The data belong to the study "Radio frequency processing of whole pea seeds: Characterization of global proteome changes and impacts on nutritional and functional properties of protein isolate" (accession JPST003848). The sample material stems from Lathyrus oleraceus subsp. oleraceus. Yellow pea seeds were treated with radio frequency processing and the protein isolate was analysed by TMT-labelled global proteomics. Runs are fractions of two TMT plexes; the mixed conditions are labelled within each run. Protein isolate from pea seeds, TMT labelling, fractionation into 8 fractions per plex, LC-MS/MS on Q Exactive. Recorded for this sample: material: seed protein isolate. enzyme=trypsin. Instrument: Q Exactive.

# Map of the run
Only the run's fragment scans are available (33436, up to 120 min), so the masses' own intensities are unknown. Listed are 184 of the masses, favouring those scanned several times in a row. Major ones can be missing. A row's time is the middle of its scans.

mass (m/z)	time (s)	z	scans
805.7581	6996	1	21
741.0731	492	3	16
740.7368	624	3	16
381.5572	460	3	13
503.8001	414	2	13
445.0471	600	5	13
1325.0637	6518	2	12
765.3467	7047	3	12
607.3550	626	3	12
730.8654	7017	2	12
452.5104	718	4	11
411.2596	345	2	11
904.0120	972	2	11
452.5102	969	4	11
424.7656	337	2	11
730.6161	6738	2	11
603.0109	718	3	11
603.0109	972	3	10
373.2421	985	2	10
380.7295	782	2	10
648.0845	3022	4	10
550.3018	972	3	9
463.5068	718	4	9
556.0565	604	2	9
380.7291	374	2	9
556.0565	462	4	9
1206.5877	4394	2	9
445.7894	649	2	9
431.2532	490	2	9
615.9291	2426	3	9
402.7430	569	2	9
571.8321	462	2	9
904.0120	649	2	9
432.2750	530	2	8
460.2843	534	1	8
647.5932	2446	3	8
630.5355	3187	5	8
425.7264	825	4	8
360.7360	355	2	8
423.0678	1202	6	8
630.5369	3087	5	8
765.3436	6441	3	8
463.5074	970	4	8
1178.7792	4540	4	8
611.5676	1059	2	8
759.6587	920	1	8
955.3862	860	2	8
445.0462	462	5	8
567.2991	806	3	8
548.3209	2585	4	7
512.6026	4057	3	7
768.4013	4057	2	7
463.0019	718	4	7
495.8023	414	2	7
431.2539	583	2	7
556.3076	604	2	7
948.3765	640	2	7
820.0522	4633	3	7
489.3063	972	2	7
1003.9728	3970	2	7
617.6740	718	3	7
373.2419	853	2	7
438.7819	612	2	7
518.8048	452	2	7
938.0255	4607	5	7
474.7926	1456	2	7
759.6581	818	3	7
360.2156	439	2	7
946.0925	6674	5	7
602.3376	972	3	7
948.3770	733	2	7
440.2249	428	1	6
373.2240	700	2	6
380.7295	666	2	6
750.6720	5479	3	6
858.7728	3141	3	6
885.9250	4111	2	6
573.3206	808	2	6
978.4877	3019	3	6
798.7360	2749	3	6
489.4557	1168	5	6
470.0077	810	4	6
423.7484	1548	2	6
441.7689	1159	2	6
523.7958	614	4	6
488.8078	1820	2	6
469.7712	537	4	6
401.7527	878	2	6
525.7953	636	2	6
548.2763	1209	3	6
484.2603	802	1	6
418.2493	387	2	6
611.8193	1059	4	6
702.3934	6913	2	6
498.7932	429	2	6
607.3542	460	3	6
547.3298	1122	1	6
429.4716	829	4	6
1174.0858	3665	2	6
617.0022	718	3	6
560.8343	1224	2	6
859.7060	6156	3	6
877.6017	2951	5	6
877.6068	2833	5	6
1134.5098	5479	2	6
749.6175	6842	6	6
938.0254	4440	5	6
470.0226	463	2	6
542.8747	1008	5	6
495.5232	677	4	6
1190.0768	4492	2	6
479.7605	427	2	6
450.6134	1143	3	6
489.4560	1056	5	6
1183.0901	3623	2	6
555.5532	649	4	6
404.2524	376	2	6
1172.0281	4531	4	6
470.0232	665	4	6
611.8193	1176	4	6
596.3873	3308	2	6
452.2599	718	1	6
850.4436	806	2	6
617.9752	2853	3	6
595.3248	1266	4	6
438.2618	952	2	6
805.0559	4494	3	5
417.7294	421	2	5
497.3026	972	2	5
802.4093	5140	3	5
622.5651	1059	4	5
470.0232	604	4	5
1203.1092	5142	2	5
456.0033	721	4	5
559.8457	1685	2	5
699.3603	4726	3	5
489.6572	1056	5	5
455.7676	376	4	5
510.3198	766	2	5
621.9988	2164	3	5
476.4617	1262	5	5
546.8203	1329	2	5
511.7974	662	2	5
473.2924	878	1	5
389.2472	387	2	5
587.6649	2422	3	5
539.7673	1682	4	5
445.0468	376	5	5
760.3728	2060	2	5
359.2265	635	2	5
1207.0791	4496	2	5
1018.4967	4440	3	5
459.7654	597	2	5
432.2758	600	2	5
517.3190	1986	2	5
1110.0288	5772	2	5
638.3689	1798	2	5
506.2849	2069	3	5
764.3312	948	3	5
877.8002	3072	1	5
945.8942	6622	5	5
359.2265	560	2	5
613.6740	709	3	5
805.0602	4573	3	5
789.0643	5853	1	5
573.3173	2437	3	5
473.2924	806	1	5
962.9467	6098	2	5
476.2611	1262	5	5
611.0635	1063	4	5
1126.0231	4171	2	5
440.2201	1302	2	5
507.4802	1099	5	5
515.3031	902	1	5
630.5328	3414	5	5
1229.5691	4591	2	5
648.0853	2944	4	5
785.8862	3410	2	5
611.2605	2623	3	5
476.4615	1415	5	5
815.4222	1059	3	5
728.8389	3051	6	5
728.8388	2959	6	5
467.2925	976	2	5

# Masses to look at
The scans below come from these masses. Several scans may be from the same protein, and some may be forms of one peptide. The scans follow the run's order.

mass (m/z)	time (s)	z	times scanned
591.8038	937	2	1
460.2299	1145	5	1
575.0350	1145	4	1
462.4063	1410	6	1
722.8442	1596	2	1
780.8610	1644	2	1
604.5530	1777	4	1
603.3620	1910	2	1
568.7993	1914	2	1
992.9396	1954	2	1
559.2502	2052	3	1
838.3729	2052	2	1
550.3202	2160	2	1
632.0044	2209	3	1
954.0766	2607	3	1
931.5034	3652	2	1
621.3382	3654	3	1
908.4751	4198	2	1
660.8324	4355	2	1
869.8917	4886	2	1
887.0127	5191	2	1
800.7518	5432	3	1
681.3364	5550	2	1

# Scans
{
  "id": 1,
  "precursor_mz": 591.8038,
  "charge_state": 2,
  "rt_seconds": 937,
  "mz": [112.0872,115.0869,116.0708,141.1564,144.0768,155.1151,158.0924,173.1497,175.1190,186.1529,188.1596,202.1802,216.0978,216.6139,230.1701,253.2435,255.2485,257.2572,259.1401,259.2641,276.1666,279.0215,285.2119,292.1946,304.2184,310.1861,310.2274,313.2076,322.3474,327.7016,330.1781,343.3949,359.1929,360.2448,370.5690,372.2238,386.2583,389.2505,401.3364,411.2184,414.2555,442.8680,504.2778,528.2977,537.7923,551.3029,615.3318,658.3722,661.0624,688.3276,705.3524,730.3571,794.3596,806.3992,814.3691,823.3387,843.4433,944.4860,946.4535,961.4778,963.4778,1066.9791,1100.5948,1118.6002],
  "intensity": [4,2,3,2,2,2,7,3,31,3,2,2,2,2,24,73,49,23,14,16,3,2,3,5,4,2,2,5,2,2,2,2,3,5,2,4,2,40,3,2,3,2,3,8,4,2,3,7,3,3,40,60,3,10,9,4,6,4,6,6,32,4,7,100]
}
Potential peptides:
1) [TMT6plex]-M[Oxidation]TNSDLTR: confident, 99%
Labelled peaks:
  175.1190 y1
  276.1666 y2
  389.2505 y3
  504.2778 y4
  705.3524 y6
  806.3992 y7
  794.3596 b5
  158.0924 y1-NH3
  259.1401 y2-NH3
  372.2238 y3-NH3
  688.3276 y6-NH3
  414.2555 b2-CH4SO
  528.2977 b3-CH4SO
  615.3318 b4-CH4SO
  730.3571 b5-CH4SO
  843.4433 b6-CH4SO
  944.4860 b7-CH4SO
  112.0872 immonium R-NH3
  230.1701 intact tag

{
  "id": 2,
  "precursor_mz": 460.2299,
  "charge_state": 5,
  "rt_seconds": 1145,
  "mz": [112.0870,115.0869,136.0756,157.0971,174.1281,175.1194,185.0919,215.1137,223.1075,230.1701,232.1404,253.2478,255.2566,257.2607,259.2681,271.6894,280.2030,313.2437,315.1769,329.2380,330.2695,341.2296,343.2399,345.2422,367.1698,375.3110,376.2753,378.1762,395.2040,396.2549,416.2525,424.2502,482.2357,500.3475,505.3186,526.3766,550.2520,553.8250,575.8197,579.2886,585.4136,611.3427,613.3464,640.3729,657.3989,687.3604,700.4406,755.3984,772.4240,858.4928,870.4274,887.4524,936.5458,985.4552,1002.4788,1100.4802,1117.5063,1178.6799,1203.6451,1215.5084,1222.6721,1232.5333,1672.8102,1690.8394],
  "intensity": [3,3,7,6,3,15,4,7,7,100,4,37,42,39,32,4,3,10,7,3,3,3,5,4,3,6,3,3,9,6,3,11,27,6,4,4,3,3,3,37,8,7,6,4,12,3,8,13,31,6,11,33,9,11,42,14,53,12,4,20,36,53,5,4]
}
Potential peptides:
1) [TMT6plex]-RRDDDDDDEK[TMT6plex]PSYGR: confident, 99%
Labelled peaks:
  175.1194 y1
  232.1404 y2
  395.2040 y3
  482.2357 y4
  579.2886 y5
  936.5458 y6
  271.6894 b2 2+
  657.3989 b3
  772.4240 b4
  887.4524 b5
  1002.4788 b6
  1117.5063 b7
  1232.5333 b8
  215.1137 y2-NH3
  378.1762 y3-NH3
  640.3729 b3-NH3
  755.3984 b4-NH3
  870.4274 b5-NH3
  985.4552 b6-NH3
  1100.4802 b7-NH3
  550.2520 b7-H2O 2+
  1215.5084 b8-NH3
  157.0971 int PS-CO
  185.0919 int PS
  112.0870 immonium R-NH3
  136.0756 immonium Y
  230.1701 intact tag

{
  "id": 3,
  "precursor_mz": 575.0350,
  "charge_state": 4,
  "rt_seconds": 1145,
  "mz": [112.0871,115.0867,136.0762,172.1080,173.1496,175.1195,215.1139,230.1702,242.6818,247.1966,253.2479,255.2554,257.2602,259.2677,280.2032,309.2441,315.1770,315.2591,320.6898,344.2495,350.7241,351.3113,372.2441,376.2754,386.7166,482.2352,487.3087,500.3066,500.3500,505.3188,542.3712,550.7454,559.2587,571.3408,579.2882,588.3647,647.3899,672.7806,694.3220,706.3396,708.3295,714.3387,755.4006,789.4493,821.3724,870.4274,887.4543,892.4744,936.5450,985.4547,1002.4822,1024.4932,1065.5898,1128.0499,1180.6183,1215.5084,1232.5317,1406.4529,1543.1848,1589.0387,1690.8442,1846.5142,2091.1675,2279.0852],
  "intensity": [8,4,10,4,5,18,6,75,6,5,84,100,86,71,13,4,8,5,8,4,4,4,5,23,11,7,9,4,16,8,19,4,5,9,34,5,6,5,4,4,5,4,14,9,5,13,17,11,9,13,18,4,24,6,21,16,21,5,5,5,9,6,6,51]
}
Same neutral mass as scan 2, in a different charge state and at about the same time. Recurring here: that scan's b5, b6, b8, y1, y4, y5 and y6.
Potential peptides:
1) [TMT6plex]-RRDDDDDDEK[TMT6plex]PSYGR: confident, 99%
Labelled peaks:
  175.1195 y1
  482.2352 y4
  579.2882 y5
  936.5450 y6
  1065.5898 y7
  1180.6183 y8
  542.3712 b2
  386.7166 b4 2+
  887.4543 b5
  1002.4822 b6
  559.2587 b7 2+
  1232.5317 b8
  215.1139 y2-NH3
  320.6898 b3-NH3 2+
  755.4006 b4-NH3
  870.4274 b5-NH3
  985.4547 b6-NH3
  550.7454 b7-NH3 2+
  1215.5084 b8-NH3
  672.7806 b9-NH3 2+
  1024.4932 b13-H2O 2+
  112.0871 immonium R-NH3
  136.0762 immonium Y
  230.1702 intact tag

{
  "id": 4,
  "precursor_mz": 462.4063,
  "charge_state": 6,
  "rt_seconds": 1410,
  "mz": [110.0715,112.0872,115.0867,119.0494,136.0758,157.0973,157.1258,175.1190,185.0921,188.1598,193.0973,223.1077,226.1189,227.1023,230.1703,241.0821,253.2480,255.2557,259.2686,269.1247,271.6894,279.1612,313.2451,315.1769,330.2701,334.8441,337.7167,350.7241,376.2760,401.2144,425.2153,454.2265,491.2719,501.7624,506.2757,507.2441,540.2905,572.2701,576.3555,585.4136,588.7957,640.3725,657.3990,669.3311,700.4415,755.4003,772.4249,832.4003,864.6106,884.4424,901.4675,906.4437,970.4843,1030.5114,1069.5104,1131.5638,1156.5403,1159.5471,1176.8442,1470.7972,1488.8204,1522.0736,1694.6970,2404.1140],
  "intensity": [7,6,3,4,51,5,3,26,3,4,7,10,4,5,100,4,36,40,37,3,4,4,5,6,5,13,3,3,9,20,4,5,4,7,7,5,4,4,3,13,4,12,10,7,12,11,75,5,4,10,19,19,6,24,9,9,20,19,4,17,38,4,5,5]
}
Potential peptides: no reliable match

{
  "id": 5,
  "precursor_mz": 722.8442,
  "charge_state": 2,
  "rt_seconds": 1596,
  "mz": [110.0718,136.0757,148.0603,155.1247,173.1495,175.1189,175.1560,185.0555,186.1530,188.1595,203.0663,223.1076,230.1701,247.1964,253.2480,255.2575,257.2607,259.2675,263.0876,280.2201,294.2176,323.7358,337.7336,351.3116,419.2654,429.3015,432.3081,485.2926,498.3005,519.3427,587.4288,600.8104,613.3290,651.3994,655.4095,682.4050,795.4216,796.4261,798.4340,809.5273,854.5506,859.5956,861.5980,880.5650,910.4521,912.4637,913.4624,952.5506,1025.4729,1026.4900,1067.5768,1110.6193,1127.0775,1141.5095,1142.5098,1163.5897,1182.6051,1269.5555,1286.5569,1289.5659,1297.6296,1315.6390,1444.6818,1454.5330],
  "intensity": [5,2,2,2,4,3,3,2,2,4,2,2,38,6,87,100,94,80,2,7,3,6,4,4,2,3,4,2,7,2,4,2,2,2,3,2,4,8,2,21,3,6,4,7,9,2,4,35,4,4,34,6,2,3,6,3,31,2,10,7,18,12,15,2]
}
Potential peptides:
1) [TMT6plex]-K[TMT6plex]SYDDDDE: likely, 75%
Labelled peaks:
  148.0603 y1
  263.0876 y2
  587.4288 b1
  952.5506 b4
  1067.5768 b5
  1182.6051 b6
  1297.6296 b7
  809.5273 a3
  1444.6818 precursor
  136.0757 immonium Y
  230.1701 intact tag

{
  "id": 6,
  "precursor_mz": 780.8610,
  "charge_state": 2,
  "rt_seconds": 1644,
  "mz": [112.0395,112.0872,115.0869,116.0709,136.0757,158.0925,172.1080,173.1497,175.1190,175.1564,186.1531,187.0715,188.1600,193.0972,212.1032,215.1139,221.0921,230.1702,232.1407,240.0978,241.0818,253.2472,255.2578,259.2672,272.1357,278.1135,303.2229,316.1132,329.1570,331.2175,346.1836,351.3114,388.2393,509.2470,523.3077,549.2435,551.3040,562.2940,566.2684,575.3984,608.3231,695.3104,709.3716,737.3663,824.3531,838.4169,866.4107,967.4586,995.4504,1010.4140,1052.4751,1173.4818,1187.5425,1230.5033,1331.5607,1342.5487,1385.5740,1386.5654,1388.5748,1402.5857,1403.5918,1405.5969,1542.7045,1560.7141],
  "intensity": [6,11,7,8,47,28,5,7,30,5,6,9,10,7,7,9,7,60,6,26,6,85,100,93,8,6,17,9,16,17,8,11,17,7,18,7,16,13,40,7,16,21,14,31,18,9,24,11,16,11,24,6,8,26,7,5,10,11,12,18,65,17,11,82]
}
Potential peptides:
1) [TMT6plex]-TGYGEEEGYGGGR: confident, 99%
Labelled peaks:
  175.1190 y1
  232.1407 y2
  346.1836 y4
  509.2470 y5
  566.2684 y6
  695.3104 y7
  824.3531 y8
  1010.4140 y10
  1173.4818 y11
  1230.5033 y12
  331.2175 b1
  388.2393 b2
  551.3040 b3
  608.3231 b4
  737.3663 b5
  866.4107 b6
  995.4504 b7
  1052.4751 b8
  158.0925 y1-NH3
  215.1139 y2-NH3
  272.1357 y3-NH3
  329.1570 y4-NH3
  549.2435 y6-NH3
  303.2229 a1
  523.3077 a3
  709.3716 a5
  838.4169 a6
  967.4586 a7
  1560.7141 precursor
  278.1135 int GYG
  316.1132 int GEE
  112.0872 immonium R-NH3
  136.0757 immonium Y
  230.1702 intact tag

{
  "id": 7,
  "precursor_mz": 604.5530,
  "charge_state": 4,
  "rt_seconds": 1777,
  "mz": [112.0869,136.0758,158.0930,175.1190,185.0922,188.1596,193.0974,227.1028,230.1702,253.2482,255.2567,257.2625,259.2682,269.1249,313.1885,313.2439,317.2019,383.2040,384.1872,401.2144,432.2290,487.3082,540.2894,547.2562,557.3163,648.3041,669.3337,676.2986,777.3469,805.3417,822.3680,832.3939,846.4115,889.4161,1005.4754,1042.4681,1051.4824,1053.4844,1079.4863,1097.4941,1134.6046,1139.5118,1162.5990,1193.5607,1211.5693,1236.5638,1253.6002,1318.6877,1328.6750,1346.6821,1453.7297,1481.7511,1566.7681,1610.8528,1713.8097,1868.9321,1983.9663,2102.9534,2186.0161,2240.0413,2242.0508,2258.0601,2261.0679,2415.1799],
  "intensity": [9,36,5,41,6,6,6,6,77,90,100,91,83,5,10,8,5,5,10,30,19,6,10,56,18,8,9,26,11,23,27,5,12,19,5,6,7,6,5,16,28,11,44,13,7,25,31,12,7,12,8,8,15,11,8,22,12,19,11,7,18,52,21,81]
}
Potential peptides:
1) [TMT6plex]-SDDEEK[TMT6plex]PSYGYERPER: confident, 99%
Labelled peaks:
  175.1190 y1
  401.2144 y3
  557.3163 y4
  1253.6002 y10
  1610.8528 y11
  1868.9321 y13
  1983.9663 y14
  317.2019 b1
  432.2290 b2
  547.2562 b3
  676.2986 b4
  805.3417 b5
  1162.5990 b6
  1346.6821 b8
  1566.7681 b10
  158.0930 y1-NH3
  383.2040 y3-H2O
  384.1872 y3-NH3
  540.2894 y4-NH3
  669.3337 y5-NH3
  832.3939 y6-NH3
  889.4161 y7-NH3
  1139.5118 y9-NH3
  1236.5638 y10-NH3
  1328.6750 b8-H2O
  648.3041 a4
  777.3469 a5
  1134.6046 a6
  1318.6877 a8
  2415.1799 precursor
  112.0869 immonium R-NH3
  136.0758 immonium Y
  230.1702 intact tag

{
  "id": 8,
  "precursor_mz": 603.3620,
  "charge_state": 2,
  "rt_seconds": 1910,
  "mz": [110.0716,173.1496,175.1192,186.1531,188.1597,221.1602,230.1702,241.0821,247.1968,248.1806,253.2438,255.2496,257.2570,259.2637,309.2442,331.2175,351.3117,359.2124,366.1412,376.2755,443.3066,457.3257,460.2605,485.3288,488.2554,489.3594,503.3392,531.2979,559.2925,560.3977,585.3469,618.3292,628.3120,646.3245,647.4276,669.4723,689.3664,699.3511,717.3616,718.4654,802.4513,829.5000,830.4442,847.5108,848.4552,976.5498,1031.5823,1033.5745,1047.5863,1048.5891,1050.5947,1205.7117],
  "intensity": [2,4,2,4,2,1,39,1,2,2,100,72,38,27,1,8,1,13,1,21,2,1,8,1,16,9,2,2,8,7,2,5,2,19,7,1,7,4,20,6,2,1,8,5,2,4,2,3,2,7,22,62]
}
Potential peptides:
1) [TMT6plex]-EEASAIK[TMT6plex]: confident, 99%
Labelled peaks:
  376.2755 y1
  489.3594 y2
  560.3977 y3
  647.4276 y4
  718.4654 y5
  847.5108 y6
  359.2124 b1
  488.2554 b2
  559.2925 b3
  646.3245 b4
  717.3616 b5
  830.4442 b6
  829.5000 y6-H2O
  628.3120 b4-H2O
  699.3511 b5-H2O
  331.2175 a1
  460.2605 a2
  531.2979 a3
  618.3292 a4
  689.3664 a5
  802.4513 a6
  1205.7117 precursor
  230.1702 intact tag

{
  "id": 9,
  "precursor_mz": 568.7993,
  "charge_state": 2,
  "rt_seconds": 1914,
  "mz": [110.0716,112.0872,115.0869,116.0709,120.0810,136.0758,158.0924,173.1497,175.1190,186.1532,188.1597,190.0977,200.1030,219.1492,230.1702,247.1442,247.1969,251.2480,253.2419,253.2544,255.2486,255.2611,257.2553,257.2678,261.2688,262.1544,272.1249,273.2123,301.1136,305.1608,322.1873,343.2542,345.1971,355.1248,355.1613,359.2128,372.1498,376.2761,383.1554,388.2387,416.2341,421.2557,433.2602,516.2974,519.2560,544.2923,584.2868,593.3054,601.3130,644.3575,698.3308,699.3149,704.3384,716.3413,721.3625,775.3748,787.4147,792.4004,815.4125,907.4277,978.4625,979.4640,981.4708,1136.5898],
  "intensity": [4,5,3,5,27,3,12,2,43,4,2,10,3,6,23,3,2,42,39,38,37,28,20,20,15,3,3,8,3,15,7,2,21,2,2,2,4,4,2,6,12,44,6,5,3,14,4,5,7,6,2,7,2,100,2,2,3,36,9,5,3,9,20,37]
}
Potential peptides:
1) [TMT6plex]-DAQGDVFR: confident, 99%
Labelled peaks:
  175.1190 y1
  322.1873 y2
  421.2557 y3
  593.3054 y5
  721.3625 y6
  792.4004 y7
  345.1971 b1
  416.2341 b2
  544.2923 b3
  601.3130 b4
  716.3413 b5
  815.4125 b6
  158.0924 y1-NH3
  305.1608 y2-NH3
  519.2560 y4-NH3
  704.3384 y6-NH3
  775.3748 y7-NH3
  584.2868 b4-NH3
  698.3308 b5-H2O
  699.3149 b5-NH3
  388.2387 a2
  516.2974 a3
  787.4147 a6
  1136.5898 precursor
  200.1030 int AQ
  219.1492 int VF-CO
  247.1442 int VF
  272.1249 int GDV
  301.1136 int QGD
  372.1498 int AQGD
  112.0872 immonium R-NH3
  120.0810 immonium F
  230.1702 intact tag

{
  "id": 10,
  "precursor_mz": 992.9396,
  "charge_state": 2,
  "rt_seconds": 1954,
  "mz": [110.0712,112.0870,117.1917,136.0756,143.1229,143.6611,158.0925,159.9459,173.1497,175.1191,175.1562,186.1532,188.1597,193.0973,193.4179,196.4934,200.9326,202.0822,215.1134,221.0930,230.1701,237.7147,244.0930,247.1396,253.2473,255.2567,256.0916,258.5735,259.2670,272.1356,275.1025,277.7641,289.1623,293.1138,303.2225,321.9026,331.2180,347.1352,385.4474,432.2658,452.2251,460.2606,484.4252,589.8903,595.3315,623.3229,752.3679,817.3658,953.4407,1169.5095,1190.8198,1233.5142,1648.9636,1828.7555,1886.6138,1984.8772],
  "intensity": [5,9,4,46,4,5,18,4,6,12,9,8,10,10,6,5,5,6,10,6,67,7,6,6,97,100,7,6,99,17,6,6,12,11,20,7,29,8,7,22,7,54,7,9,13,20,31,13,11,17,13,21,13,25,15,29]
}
Potential peptides:
1) [TMT6plex]-TEYESGGSEYGSGYGGR: confident, 98%
Labelled peaks:
  175.1191 y1
  289.1623 y3
  452.2251 y4
  1233.5142 y13
  331.2180 b1
  460.2606 b2
  623.3229 b3
  752.3679 b4
  953.4407 b7
  1169.5095 b9
  158.0925 y1-NH3
  215.1134 y2-NH3
  272.1356 y3-NH3
  303.2225 a1
  432.2658 a2
  595.3315 a3
  1984.8772 precursor
  202.0822 int SGG
  112.0870 immonium R-NH3
  136.0756 immonium Y
  230.1701 intact tag

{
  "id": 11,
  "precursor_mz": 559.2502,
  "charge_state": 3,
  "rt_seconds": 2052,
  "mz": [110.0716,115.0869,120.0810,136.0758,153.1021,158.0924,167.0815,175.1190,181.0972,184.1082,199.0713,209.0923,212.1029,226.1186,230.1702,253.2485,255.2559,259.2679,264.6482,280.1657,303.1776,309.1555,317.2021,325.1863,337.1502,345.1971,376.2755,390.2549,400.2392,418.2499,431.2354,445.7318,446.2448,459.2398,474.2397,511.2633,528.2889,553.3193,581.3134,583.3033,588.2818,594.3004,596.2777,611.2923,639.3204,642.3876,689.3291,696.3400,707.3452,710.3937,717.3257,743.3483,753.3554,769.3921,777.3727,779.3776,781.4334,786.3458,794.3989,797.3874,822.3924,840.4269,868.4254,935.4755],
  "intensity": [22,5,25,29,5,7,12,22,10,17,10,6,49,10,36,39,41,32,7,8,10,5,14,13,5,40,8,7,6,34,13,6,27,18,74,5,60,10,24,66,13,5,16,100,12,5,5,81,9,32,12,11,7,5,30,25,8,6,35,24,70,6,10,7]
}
Potential peptides:
1) [TMT6plex]-NDEESEFGSGYGR: probable, 90%
Labelled peaks:
  175.1190 y1
  596.2777 y6
  743.3483 y7
  459.2398 b2
  588.2818 b3
  717.3257 b4
  158.0924 y1-NH3
  786.3458 b5-H2O
  689.3291 a4
  120.0810 immonium F
  136.0758 immonium Y
  230.1702 intact tag

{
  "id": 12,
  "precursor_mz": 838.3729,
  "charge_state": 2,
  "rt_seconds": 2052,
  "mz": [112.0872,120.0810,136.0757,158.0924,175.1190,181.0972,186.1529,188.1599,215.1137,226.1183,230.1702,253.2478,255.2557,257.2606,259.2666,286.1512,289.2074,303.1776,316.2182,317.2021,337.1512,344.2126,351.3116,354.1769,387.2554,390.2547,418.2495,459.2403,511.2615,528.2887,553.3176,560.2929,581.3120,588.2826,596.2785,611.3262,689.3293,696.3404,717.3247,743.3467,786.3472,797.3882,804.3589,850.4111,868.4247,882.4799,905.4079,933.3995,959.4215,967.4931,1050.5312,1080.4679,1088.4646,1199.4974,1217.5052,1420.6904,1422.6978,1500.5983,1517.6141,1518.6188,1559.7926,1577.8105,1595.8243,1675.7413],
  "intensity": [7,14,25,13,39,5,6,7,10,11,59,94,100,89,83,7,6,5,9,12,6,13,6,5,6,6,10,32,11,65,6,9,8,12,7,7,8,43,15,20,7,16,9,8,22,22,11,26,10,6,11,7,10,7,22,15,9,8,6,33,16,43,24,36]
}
Same neutral mass as scan 11, at another charge and at about the same time. Recurring here: that scan's b2, b3, b4, y1, y6 and y7.
Potential peptides:
1) [TMT6plex]-NDEESEFGSGYGR: confident, 99%
Labelled peaks:
  175.1190 y1
  596.2785 y6
  743.3467 y7
  959.4215 y9
  1088.4646 y10
  1217.5052 y11
  344.2126 b1
  459.2403 b2
  588.2826 b3
  717.3247 b4
  804.3589 b5
  933.3995 b6
  1080.4679 b7
  158.0924 y1-NH3
  215.1137 y2-NH3
  1199.4974 y11-H2O
  786.3472 b5-H2O
  316.2182 a1
  560.2929 a3
  689.3293 a4
  905.4079 a6
  1675.7413 precursor
  112.0872 immonium R-NH3
  120.0810 immonium F
  136.0757 immonium Y
  230.1702 intact tag

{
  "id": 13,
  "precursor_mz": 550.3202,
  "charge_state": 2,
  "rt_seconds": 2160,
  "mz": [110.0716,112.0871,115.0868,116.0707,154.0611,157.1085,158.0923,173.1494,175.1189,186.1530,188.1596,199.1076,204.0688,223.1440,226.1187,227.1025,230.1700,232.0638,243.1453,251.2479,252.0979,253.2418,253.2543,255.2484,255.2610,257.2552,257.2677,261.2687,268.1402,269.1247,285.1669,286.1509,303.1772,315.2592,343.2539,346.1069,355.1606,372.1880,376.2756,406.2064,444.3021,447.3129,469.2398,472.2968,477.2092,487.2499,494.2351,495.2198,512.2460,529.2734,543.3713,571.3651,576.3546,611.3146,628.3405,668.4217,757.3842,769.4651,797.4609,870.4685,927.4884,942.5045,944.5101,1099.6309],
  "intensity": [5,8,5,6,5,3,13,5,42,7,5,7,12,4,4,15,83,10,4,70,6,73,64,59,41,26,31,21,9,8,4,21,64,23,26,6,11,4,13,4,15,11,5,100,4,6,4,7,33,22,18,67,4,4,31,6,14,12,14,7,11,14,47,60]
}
Potential peptides:
1) [TMT6plex]-IEVPEQR: confident, 99%
Labelled peaks:
  175.1189 y1
  303.1772 y2
  529.2734 y4
  628.3405 y5
  757.3842 y6
  343.2539 b1
  472.2968 b2
  571.3651 b3
  668.4217 b4
  797.4609 b5
  157.1085 y1-H2O
  158.0923 y1-NH3
  285.1669 y2-H2O
  286.1509 y2-NH3
  512.2460 y4-NH3
  611.3146 y5-NH3
  315.2592 a1
  444.3021 a2
  543.3713 a3
  769.4651 a5
  1099.6309 precursor
  355.1606 int PEQ
  112.0871 immonium R-NH3
  230.1700 intact tag

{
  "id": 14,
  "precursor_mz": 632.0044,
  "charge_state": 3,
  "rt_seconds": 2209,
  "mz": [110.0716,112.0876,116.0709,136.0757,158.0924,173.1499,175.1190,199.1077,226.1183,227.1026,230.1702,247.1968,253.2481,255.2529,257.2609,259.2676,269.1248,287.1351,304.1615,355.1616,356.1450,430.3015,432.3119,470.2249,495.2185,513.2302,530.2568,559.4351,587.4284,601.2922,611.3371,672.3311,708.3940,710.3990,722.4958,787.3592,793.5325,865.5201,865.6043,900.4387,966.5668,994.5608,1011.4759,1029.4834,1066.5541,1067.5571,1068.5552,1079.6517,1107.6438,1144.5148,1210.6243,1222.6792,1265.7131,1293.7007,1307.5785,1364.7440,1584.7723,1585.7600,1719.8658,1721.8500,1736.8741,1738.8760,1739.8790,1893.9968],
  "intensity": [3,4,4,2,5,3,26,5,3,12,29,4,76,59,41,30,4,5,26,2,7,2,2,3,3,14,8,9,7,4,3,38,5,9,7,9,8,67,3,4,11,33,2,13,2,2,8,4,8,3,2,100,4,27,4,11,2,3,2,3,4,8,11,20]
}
Potential peptides:
1) [TMT6plex]-K[TMT6plex]YDEIDAAPEER: confident, 99%
Labelled peaks:
  175.1190 y1
  304.1615 y2
  530.2568 y4
  601.2922 y5
  672.3311 y6
  787.3592 y7
  900.4387 y8
  1029.4834 y9
  1144.5148 y10
  1307.5785 y11
  587.4284 b1
  865.5201 b3
  994.5608 b4
  1107.6438 b5
  1222.6792 b6
  1293.7007 b7
  1364.7440 b8
  158.0924 y1-NH3
  287.1351 y2-NH3
  513.2302 y4-NH3
  1011.4759 y9-H2O
  559.4351 a1
  722.4958 a2
  966.5668 a4
  1079.6517 a5
  1265.7131 a7
  1893.9968 precursor
  199.1077 int PE-CO
  227.1026 int PE
  355.1616 int DAAP
  356.1450 int PEE
  112.0876 immonium R-NH3
  136.0757 immonium Y
  230.1702 intact tag

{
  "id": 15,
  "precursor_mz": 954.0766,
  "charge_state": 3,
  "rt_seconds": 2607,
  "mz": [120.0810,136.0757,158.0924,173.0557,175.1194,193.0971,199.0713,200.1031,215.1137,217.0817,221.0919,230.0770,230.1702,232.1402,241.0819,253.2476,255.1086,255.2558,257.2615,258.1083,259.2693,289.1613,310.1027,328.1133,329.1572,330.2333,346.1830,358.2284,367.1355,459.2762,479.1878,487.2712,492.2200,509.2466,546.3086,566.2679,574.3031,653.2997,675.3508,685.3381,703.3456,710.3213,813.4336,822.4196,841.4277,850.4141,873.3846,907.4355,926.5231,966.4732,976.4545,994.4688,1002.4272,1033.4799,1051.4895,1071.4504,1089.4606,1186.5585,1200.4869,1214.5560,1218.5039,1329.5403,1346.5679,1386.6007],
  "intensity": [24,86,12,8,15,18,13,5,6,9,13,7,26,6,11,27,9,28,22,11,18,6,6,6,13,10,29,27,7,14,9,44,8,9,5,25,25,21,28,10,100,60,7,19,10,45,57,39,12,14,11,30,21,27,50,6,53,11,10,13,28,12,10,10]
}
Potential peptides:
1) [TMT6plex]-QESEFGSGYGDGAQESEYGSGYGGGR: confident, 99%
Labelled peaks:
  175.1194 y1
  232.1402 y2
  289.1613 y3
  346.1830 y4
  509.2466 y5
  566.2679 y6
  653.2997 y7
  710.3213 y8
  873.3846 y9
  1002.4272 y10
  1089.4606 y11
  1218.5039 y12
  1346.5679 y13
  358.2284 b1
  487.2712 b2
  574.3031 b3
  703.3456 b4
  850.4141 b5
  907.4355 b6
  994.4688 b7
  1051.4895 b8
  1214.5560 b9
  1386.6007 b11
  158.0924 y1-NH3
  215.1137 y2-NH3
  329.1572 y4-NH3
  492.2200 y5-NH3
  1071.4504 y11-H2O
  1200.4869 y12-H2O
  1329.5403 y13-NH3
  685.3381 b4-H2O
  976.4545 b7-H2O
  1033.4799 b8-H2O
  330.2333 a1
  459.2762 a2
  546.3086 a3
  675.3508 a4
  822.4196 a5
  966.4732 a7
  1186.5585 a9
  173.0557 int GD
  193.0971 int GY-CO
  199.0713 int ES-H2O
  200.1031 int AQ
  217.0817 int ES
  221.0919 int GY
  230.0770 int GDG
  258.1083 int QE
  120.0810 immonium F
  136.0757 immonium Y
  230.1702 intact tag

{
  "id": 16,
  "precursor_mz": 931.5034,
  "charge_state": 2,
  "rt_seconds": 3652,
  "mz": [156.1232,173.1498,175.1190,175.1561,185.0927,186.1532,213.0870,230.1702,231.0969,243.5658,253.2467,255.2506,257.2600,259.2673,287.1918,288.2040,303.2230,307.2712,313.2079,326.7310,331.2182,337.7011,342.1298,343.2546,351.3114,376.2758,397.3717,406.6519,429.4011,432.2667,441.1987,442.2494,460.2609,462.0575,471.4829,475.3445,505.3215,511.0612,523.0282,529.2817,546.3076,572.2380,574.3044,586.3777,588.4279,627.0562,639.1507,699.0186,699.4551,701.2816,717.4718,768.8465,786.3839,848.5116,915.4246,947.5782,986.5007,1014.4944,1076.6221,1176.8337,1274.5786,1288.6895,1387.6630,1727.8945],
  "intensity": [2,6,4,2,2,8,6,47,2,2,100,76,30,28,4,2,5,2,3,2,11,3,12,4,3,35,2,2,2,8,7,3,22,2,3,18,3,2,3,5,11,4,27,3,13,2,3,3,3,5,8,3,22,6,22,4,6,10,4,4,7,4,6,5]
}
Potential peptides:
1) [TMT6plex]-TENPDEVMEIVK[TMT6plex]: confident, 99%
Labelled peaks:
  376.2758 y1
  475.3445 y2
  588.4279 y3
  717.4718 y4
  848.5116 y5
  947.5782 y6
  1076.6221 y7
  331.2182 b1
  460.2609 b2
  574.3044 b3
  786.3839 b5
  915.4246 b6
  1014.4944 b7
  1274.5786 b9
  1387.6630 b10
  699.4551 y4-H2O
  442.2494 b2-H2O
  303.2230 a1
  432.2667 a2
  546.3076 a3
  986.5007 a7
  342.1298 int PDE
  441.1987 int PDEV
  572.2380 int PDEVM
  701.2816 int PDEVME
  230.1702 intact tag

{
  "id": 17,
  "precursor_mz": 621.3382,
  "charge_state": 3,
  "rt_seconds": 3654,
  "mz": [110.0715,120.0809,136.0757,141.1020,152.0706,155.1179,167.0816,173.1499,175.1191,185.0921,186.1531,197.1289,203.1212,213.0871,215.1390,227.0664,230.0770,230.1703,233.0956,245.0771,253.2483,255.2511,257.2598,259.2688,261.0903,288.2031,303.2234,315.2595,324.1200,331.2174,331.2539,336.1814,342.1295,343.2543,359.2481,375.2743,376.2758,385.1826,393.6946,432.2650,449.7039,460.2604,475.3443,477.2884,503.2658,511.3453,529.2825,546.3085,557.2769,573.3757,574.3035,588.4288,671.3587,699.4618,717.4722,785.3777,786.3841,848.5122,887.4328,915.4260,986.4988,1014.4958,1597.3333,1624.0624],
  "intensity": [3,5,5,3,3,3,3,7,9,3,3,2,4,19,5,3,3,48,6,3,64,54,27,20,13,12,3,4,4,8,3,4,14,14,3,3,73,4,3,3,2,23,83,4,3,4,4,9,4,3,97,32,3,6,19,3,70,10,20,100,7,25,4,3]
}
Same neutral mass as scan 16, at another charge and at about the same time. Recurring here: that scan's b5, b6, b7, y1, y2, y3, y4 and y5.
Potential peptides:
1) [TMT6plex]-TENPDEVMEIVK[TMT6plex]: confident, 99%
Labelled peaks:
  376.2758 y1
  475.3443 y2
  588.4288 y3
  717.4722 y4
  848.5122 y5
  331.2174 b1
  460.2604 b2
  574.3035 b3
  671.3587 b4
  786.3841 b5
  915.4260 b6
  1014.4958 b7
  359.2481 y1-NH3
  699.4618 y4-H2O
  557.2769 b3-NH3
  303.2234 a1
  432.2650 a2
  546.3085 a3
  887.4328 a6
  986.4988 a7
  185.0921 int PD-CO
  213.0871 int PD
  227.0664 int DE-H2O
  233.0956 int ME-CO
  245.0771 int DE
  261.0903 int ME
  324.1200 int PDE-H2O
  342.1295 int PDE
  230.1703 intact tag

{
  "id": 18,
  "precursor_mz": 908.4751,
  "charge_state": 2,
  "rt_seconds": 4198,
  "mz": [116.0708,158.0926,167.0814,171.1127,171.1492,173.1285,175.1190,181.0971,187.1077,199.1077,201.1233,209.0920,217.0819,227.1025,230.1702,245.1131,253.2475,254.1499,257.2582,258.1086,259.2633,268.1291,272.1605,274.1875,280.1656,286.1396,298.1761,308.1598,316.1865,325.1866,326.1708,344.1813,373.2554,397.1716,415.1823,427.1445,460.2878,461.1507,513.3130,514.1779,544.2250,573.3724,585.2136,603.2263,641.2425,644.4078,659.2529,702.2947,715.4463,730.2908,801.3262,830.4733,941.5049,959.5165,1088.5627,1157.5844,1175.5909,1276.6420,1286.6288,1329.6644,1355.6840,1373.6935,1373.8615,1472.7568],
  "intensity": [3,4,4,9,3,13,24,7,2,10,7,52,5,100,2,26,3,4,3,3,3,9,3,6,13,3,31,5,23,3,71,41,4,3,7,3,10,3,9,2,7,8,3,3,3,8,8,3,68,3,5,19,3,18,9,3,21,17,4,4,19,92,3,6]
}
Potential peptides:
1) [Acetyl]-TTVVPTSEEDAALSVVR: confident, 99%
Labelled peaks:
  175.1190 y1
  274.1875 y2
  373.2554 y3
  460.2878 y4
  573.3724 y5
  644.4078 y6
  715.4463 y7
  830.4733 y8
  959.5165 y9
  1088.5627 y10
  1175.5909 y11
  1276.6420 y12
  1373.6935 y13
  1472.7568 y14
  245.1131 b2
  344.1813 b3
  158.0926 y1-NH3
  941.5049 y9-H2O
  1157.5844 y11-H2O
  1355.6840 y13-H2O
  227.1025 b2-H2O
  326.1708 b3-H2O
  116.0708 a1
  316.1865 a3
  171.1127 int PT-CO
  173.1285 int TV-CO
  181.0971 int PT-H2O
  187.1077 int SV
  199.1077 int PT
  201.1233 int TV
  217.0819 int SE
  254.1499 int ALS-H2O
  258.1086 int DAA
  268.1291 int PTS-H2O
  272.1605 int ALS
  280.1656 int VPT-H2O
  286.1396 int PTS
  298.1761 int VPT
  415.1823 int PTSE
  461.1507 int SEED
  544.2250 int PTSEE
  659.2529 int PTSEED

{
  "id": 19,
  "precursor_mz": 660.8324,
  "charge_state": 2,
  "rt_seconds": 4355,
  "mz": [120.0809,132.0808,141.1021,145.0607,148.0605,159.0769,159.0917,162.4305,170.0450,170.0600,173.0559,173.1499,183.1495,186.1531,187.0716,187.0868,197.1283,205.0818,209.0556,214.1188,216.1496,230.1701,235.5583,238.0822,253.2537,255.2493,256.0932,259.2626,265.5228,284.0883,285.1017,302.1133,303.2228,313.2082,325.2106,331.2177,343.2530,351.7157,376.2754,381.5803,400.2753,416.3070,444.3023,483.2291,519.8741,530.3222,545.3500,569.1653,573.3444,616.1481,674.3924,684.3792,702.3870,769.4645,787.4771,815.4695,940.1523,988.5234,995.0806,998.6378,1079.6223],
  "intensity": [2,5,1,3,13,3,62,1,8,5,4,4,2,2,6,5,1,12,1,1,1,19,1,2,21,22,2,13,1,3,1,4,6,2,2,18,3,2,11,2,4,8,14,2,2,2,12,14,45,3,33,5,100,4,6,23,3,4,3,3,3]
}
Potential peptides:
1) [TMT6plex]-TIEELWDGE: probable, 90%
Labelled peaks:
  148.0605 y1
  205.0818 y2
  331.2177 b1
  444.3023 b2
  573.3444 b3
  702.3870 b4
  815.4695 b5
  187.0716 y2-H2O
  684.3792 b4-H2O
  303.2228 a1
  416.3070 a2
  545.3500 a3
  674.3924 a4
  787.4771 a5
  145.0607 int DG-CO
  173.0559 int DG
  302.1133 int WD
  159.0917 immonium W
  230.1701 intact tag

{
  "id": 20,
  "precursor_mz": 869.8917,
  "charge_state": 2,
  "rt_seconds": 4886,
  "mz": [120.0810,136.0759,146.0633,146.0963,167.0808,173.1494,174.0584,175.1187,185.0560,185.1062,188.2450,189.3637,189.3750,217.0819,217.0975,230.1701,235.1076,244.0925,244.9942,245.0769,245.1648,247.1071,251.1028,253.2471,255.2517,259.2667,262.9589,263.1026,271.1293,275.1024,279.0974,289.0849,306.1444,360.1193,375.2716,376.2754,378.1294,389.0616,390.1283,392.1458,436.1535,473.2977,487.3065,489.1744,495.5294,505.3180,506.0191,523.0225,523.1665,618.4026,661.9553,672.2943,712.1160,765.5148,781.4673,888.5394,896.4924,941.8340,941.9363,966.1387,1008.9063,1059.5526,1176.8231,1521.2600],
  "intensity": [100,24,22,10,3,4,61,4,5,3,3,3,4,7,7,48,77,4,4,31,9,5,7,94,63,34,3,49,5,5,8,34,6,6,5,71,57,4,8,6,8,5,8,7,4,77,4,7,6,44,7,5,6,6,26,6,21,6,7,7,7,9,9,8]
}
Potential peptides:
1) [Acetyl]-MDFDEYDYLEK[TMT6plex]: confident, 99%
Labelled peaks:
  376.2754 y1
  505.3180 y2
  618.4026 y3
  781.4673 y4
  896.4924 y5
  1059.5526 y6
  174.0584 b1
  289.0849 b2
  436.1535 b3
  487.3065 y2-H2O
  146.0633 a1
  217.0819 int DE-CO
  235.1076 int DF-CO
  245.0769 int DE
  251.1028 int YD-CO
  263.1026 int DF
  279.0974 int YD
  378.1294 int DFD
  392.1458 int FDE
  523.1665 int DEYD
  120.0810 immonium F
  136.0759 immonium Y
  230.1701 intact tag

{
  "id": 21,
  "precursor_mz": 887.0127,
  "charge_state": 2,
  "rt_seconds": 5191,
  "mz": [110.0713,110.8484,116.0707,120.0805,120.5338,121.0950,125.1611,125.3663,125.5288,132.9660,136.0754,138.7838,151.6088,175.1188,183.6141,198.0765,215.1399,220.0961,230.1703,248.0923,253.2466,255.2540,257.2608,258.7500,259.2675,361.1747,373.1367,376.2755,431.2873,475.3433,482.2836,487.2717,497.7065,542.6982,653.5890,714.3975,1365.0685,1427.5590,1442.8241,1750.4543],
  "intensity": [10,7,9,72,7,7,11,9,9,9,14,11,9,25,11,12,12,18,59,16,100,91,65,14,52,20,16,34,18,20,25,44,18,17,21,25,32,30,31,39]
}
Potential peptides: unknown

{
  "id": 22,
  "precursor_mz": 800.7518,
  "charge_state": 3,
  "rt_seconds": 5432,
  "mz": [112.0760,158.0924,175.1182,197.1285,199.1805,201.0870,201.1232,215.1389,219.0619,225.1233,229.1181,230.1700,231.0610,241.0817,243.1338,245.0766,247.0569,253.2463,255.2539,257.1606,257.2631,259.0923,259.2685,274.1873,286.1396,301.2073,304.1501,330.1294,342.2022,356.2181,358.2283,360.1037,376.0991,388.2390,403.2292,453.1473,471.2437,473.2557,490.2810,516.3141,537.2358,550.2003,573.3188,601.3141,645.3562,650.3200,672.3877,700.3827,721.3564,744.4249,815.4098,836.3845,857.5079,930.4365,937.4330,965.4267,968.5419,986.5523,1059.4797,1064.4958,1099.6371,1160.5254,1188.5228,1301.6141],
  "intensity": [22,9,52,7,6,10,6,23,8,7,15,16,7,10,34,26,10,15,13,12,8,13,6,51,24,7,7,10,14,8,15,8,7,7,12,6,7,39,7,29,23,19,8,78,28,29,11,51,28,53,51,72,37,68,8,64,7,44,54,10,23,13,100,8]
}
Potential peptides:
1) [TMT6plex]-QDQVDDEELLELVELEVR: confident, 99%
Labelled peaks:
  175.1182 y1
  274.1873 y2
  403.2292 y3
  516.3141 y4
  645.3562 y5
  744.4249 y6
  857.5079 y7
  986.5523 y8
  1099.6371 y9
  358.2283 b1
  473.2557 b2
  601.3141 b3
  700.3827 b4
  815.4098 b5
  930.4365 b6
  1059.4797 b7
  1188.5228 b8
  1301.6141 b9
  158.0924 y1-NH3
  257.1606 y2-NH3
  968.5419 y8-H2O
  573.3188 a3
  672.3877 a4
  1160.5254 a8
  201.1232 int VE-CO
  215.1389 int EL-CO
  225.1233 int EL-H2O
  229.1181 int VE
  231.0610 int DD
  241.0817 int EE-H2O
  243.1338 int EL
  245.0766 int DE
  259.0923 int EE
  330.1294 int VDD
  342.2022 int ELV
  356.2181 int ELL
  360.1037 int DDE
  471.2437 int ELVE
  230.1700 intact tag

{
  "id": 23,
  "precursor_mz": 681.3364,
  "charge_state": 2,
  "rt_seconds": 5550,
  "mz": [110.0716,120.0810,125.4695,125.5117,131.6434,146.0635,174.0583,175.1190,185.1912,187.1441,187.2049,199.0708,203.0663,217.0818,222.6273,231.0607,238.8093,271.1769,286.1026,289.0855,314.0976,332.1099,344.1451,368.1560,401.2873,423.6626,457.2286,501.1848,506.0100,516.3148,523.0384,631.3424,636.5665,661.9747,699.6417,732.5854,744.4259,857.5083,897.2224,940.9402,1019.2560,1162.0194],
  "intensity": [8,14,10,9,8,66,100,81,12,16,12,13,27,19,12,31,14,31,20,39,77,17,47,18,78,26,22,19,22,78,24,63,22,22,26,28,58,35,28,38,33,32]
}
Potential peptides:
1) [Acetyl]-MDDTLLDDIIR: confident, 99%
Labelled peaks:
  175.1190 y1
  401.2873 y3
  516.3148 y4
  631.3424 y5
  744.4259 y6
  857.5083 y7
  174.0583 b1
  289.0855 b2
  271.1769 y2-NH3
  146.0635 a1
  199.0708 int DT-H2O
  203.0663 int DD-CO
  217.0818 int DT
  231.0607 int DD
  314.0976 int DDT-H2O
  332.1099 int DDT
  344.1451 int LDD
  457.2286 int LLDD

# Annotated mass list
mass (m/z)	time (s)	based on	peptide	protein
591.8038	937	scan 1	[TMT6plex]-M[Oxidation]TNSDLTR	60S ribosomal protein L4 (A0A9D4YIW7)
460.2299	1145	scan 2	[TMT6plex]-RRDDDDDDEK[TMT6plex]PSYGR	Uncharacterized protein (A0A9D5BFW8)
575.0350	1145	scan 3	[TMT6plex]-RRDDDDDDEK[TMT6plex]PSYGR	Uncharacterized protein (A0A9D5BFW8)
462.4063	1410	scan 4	not assigned	-
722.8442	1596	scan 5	[TMT6plex]-K[TMT6plex]SYDDDDE (uncertain)	Uncharacterized protein (A0A9D5BFW8), if the peptide is right
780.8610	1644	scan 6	[TMT6plex]-TGYGEEEGYGGGR	Uncharacterized protein (A0A9D5BFW8)
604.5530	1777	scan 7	[TMT6plex]-SDDEEK[TMT6plex]PSYGYERPER	Uncharacterized protein (A0A9D5BFW8)
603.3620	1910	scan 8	[TMT6plex]-EEASAIK[TMT6plex]	60S ribosomal protein L4 (A0A9D4YIW7)
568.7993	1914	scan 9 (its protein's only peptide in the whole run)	[TMT6plex]-DAQGDVFR	methylmalonate-semialdehyde dehydrogenase (CoA acylating) (A0A9D4VLW2) (rests on one peptide)
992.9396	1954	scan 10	[TMT6plex]-TEYESGGSEYGSGYGGR	Uncharacterized protein (A0A9D5BFW8)
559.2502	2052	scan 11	[TMT6plex]-NDEESEFGSGYGR	Uncharacterized protein (A0A9D5BFW8)
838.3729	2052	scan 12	[TMT6plex]-NDEESEFGSGYGR	Uncharacterized protein (A0A9D5BFW8)
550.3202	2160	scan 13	[TMT6plex]-IEVPEQR	Eukaryotic translation initiation factor 3 subunit M (A0A9D5BFP1)
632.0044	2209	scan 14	[TMT6plex]-K[TMT6plex]YDEIDAAPEER	tufA
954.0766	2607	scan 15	[TMT6plex]-QESEFGSGYGDGAQESEYGSGYGGGR	Uncharacterized protein (A0A9D5BFW8)
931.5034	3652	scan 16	[TMT6plex]-TENPDEVMEIVK[TMT6plex]	Eukaryotic translation initiation factor 3 subunit M (A0A9D5BFP1)
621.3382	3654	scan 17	[TMT6plex]-TENPDEVMEIVK[TMT6plex]	Eukaryotic translation initiation factor 3 subunit M (A0A9D5BFP1)
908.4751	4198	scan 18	[Acetyl]-TTVVPTSEEDAALSVVR	Eukaryotic translation initiation factor 3 subunit M (A0A9D5BFP1)
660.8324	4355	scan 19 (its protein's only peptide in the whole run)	[TMT6plex]-TIEELWDGE	NADP-dependent oxidoreductase domain-containing protein (A0A9D4VZQ0) (rests on one peptide)
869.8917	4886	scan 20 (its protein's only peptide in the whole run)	[Acetyl]-MDFDEYDYLEK[TMT6plex]	RRM domain-containing protein (A0A9D5AEF3) (rests on one peptide)
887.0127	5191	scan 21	not assigned	-
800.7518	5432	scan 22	[TMT6plex]-QDQVDDEELLELVELEVR	tufA
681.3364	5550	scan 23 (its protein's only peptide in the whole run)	[Acetyl]-MDDTLLDDIIR	Serine/threonine-protein phosphatase (A0A9D4VIH4) (rests on one peptide)

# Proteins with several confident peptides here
- Scans 1 and 8: 2 peptides of 60S ribosomal protein L4 (KIW84_024256, A0A9D4YIW7). These scans cover residues 290-297 and 370-376 of its 406 residues.
- Scans 2, 3, 6, 7, 10, 11, 12 and 15: 6 peptides of Uncharacterized protein (KIW84_011824, A0A9D5BFW8). These scans cover residues 140-165, 174-186, 218-234, 237-249, 261-276 and 295-309 of its 346 residues. Scan 5 may belong here too.
- Scans 13, 16, 17 and 18: 3 peptides of Eukaryotic translation initiation factor 3 subunit M (KIW84_011694, A0A9D5BFP1). These scans cover residues 2-18, 90-101 and 171-177 of its 410 residues.
- Scans 14 and 22: 2 peptides of Elongation factor Tu, chloroplastic (tufA, O24310). These scans cover residues 125-136 and 217-234 of its 488 residues.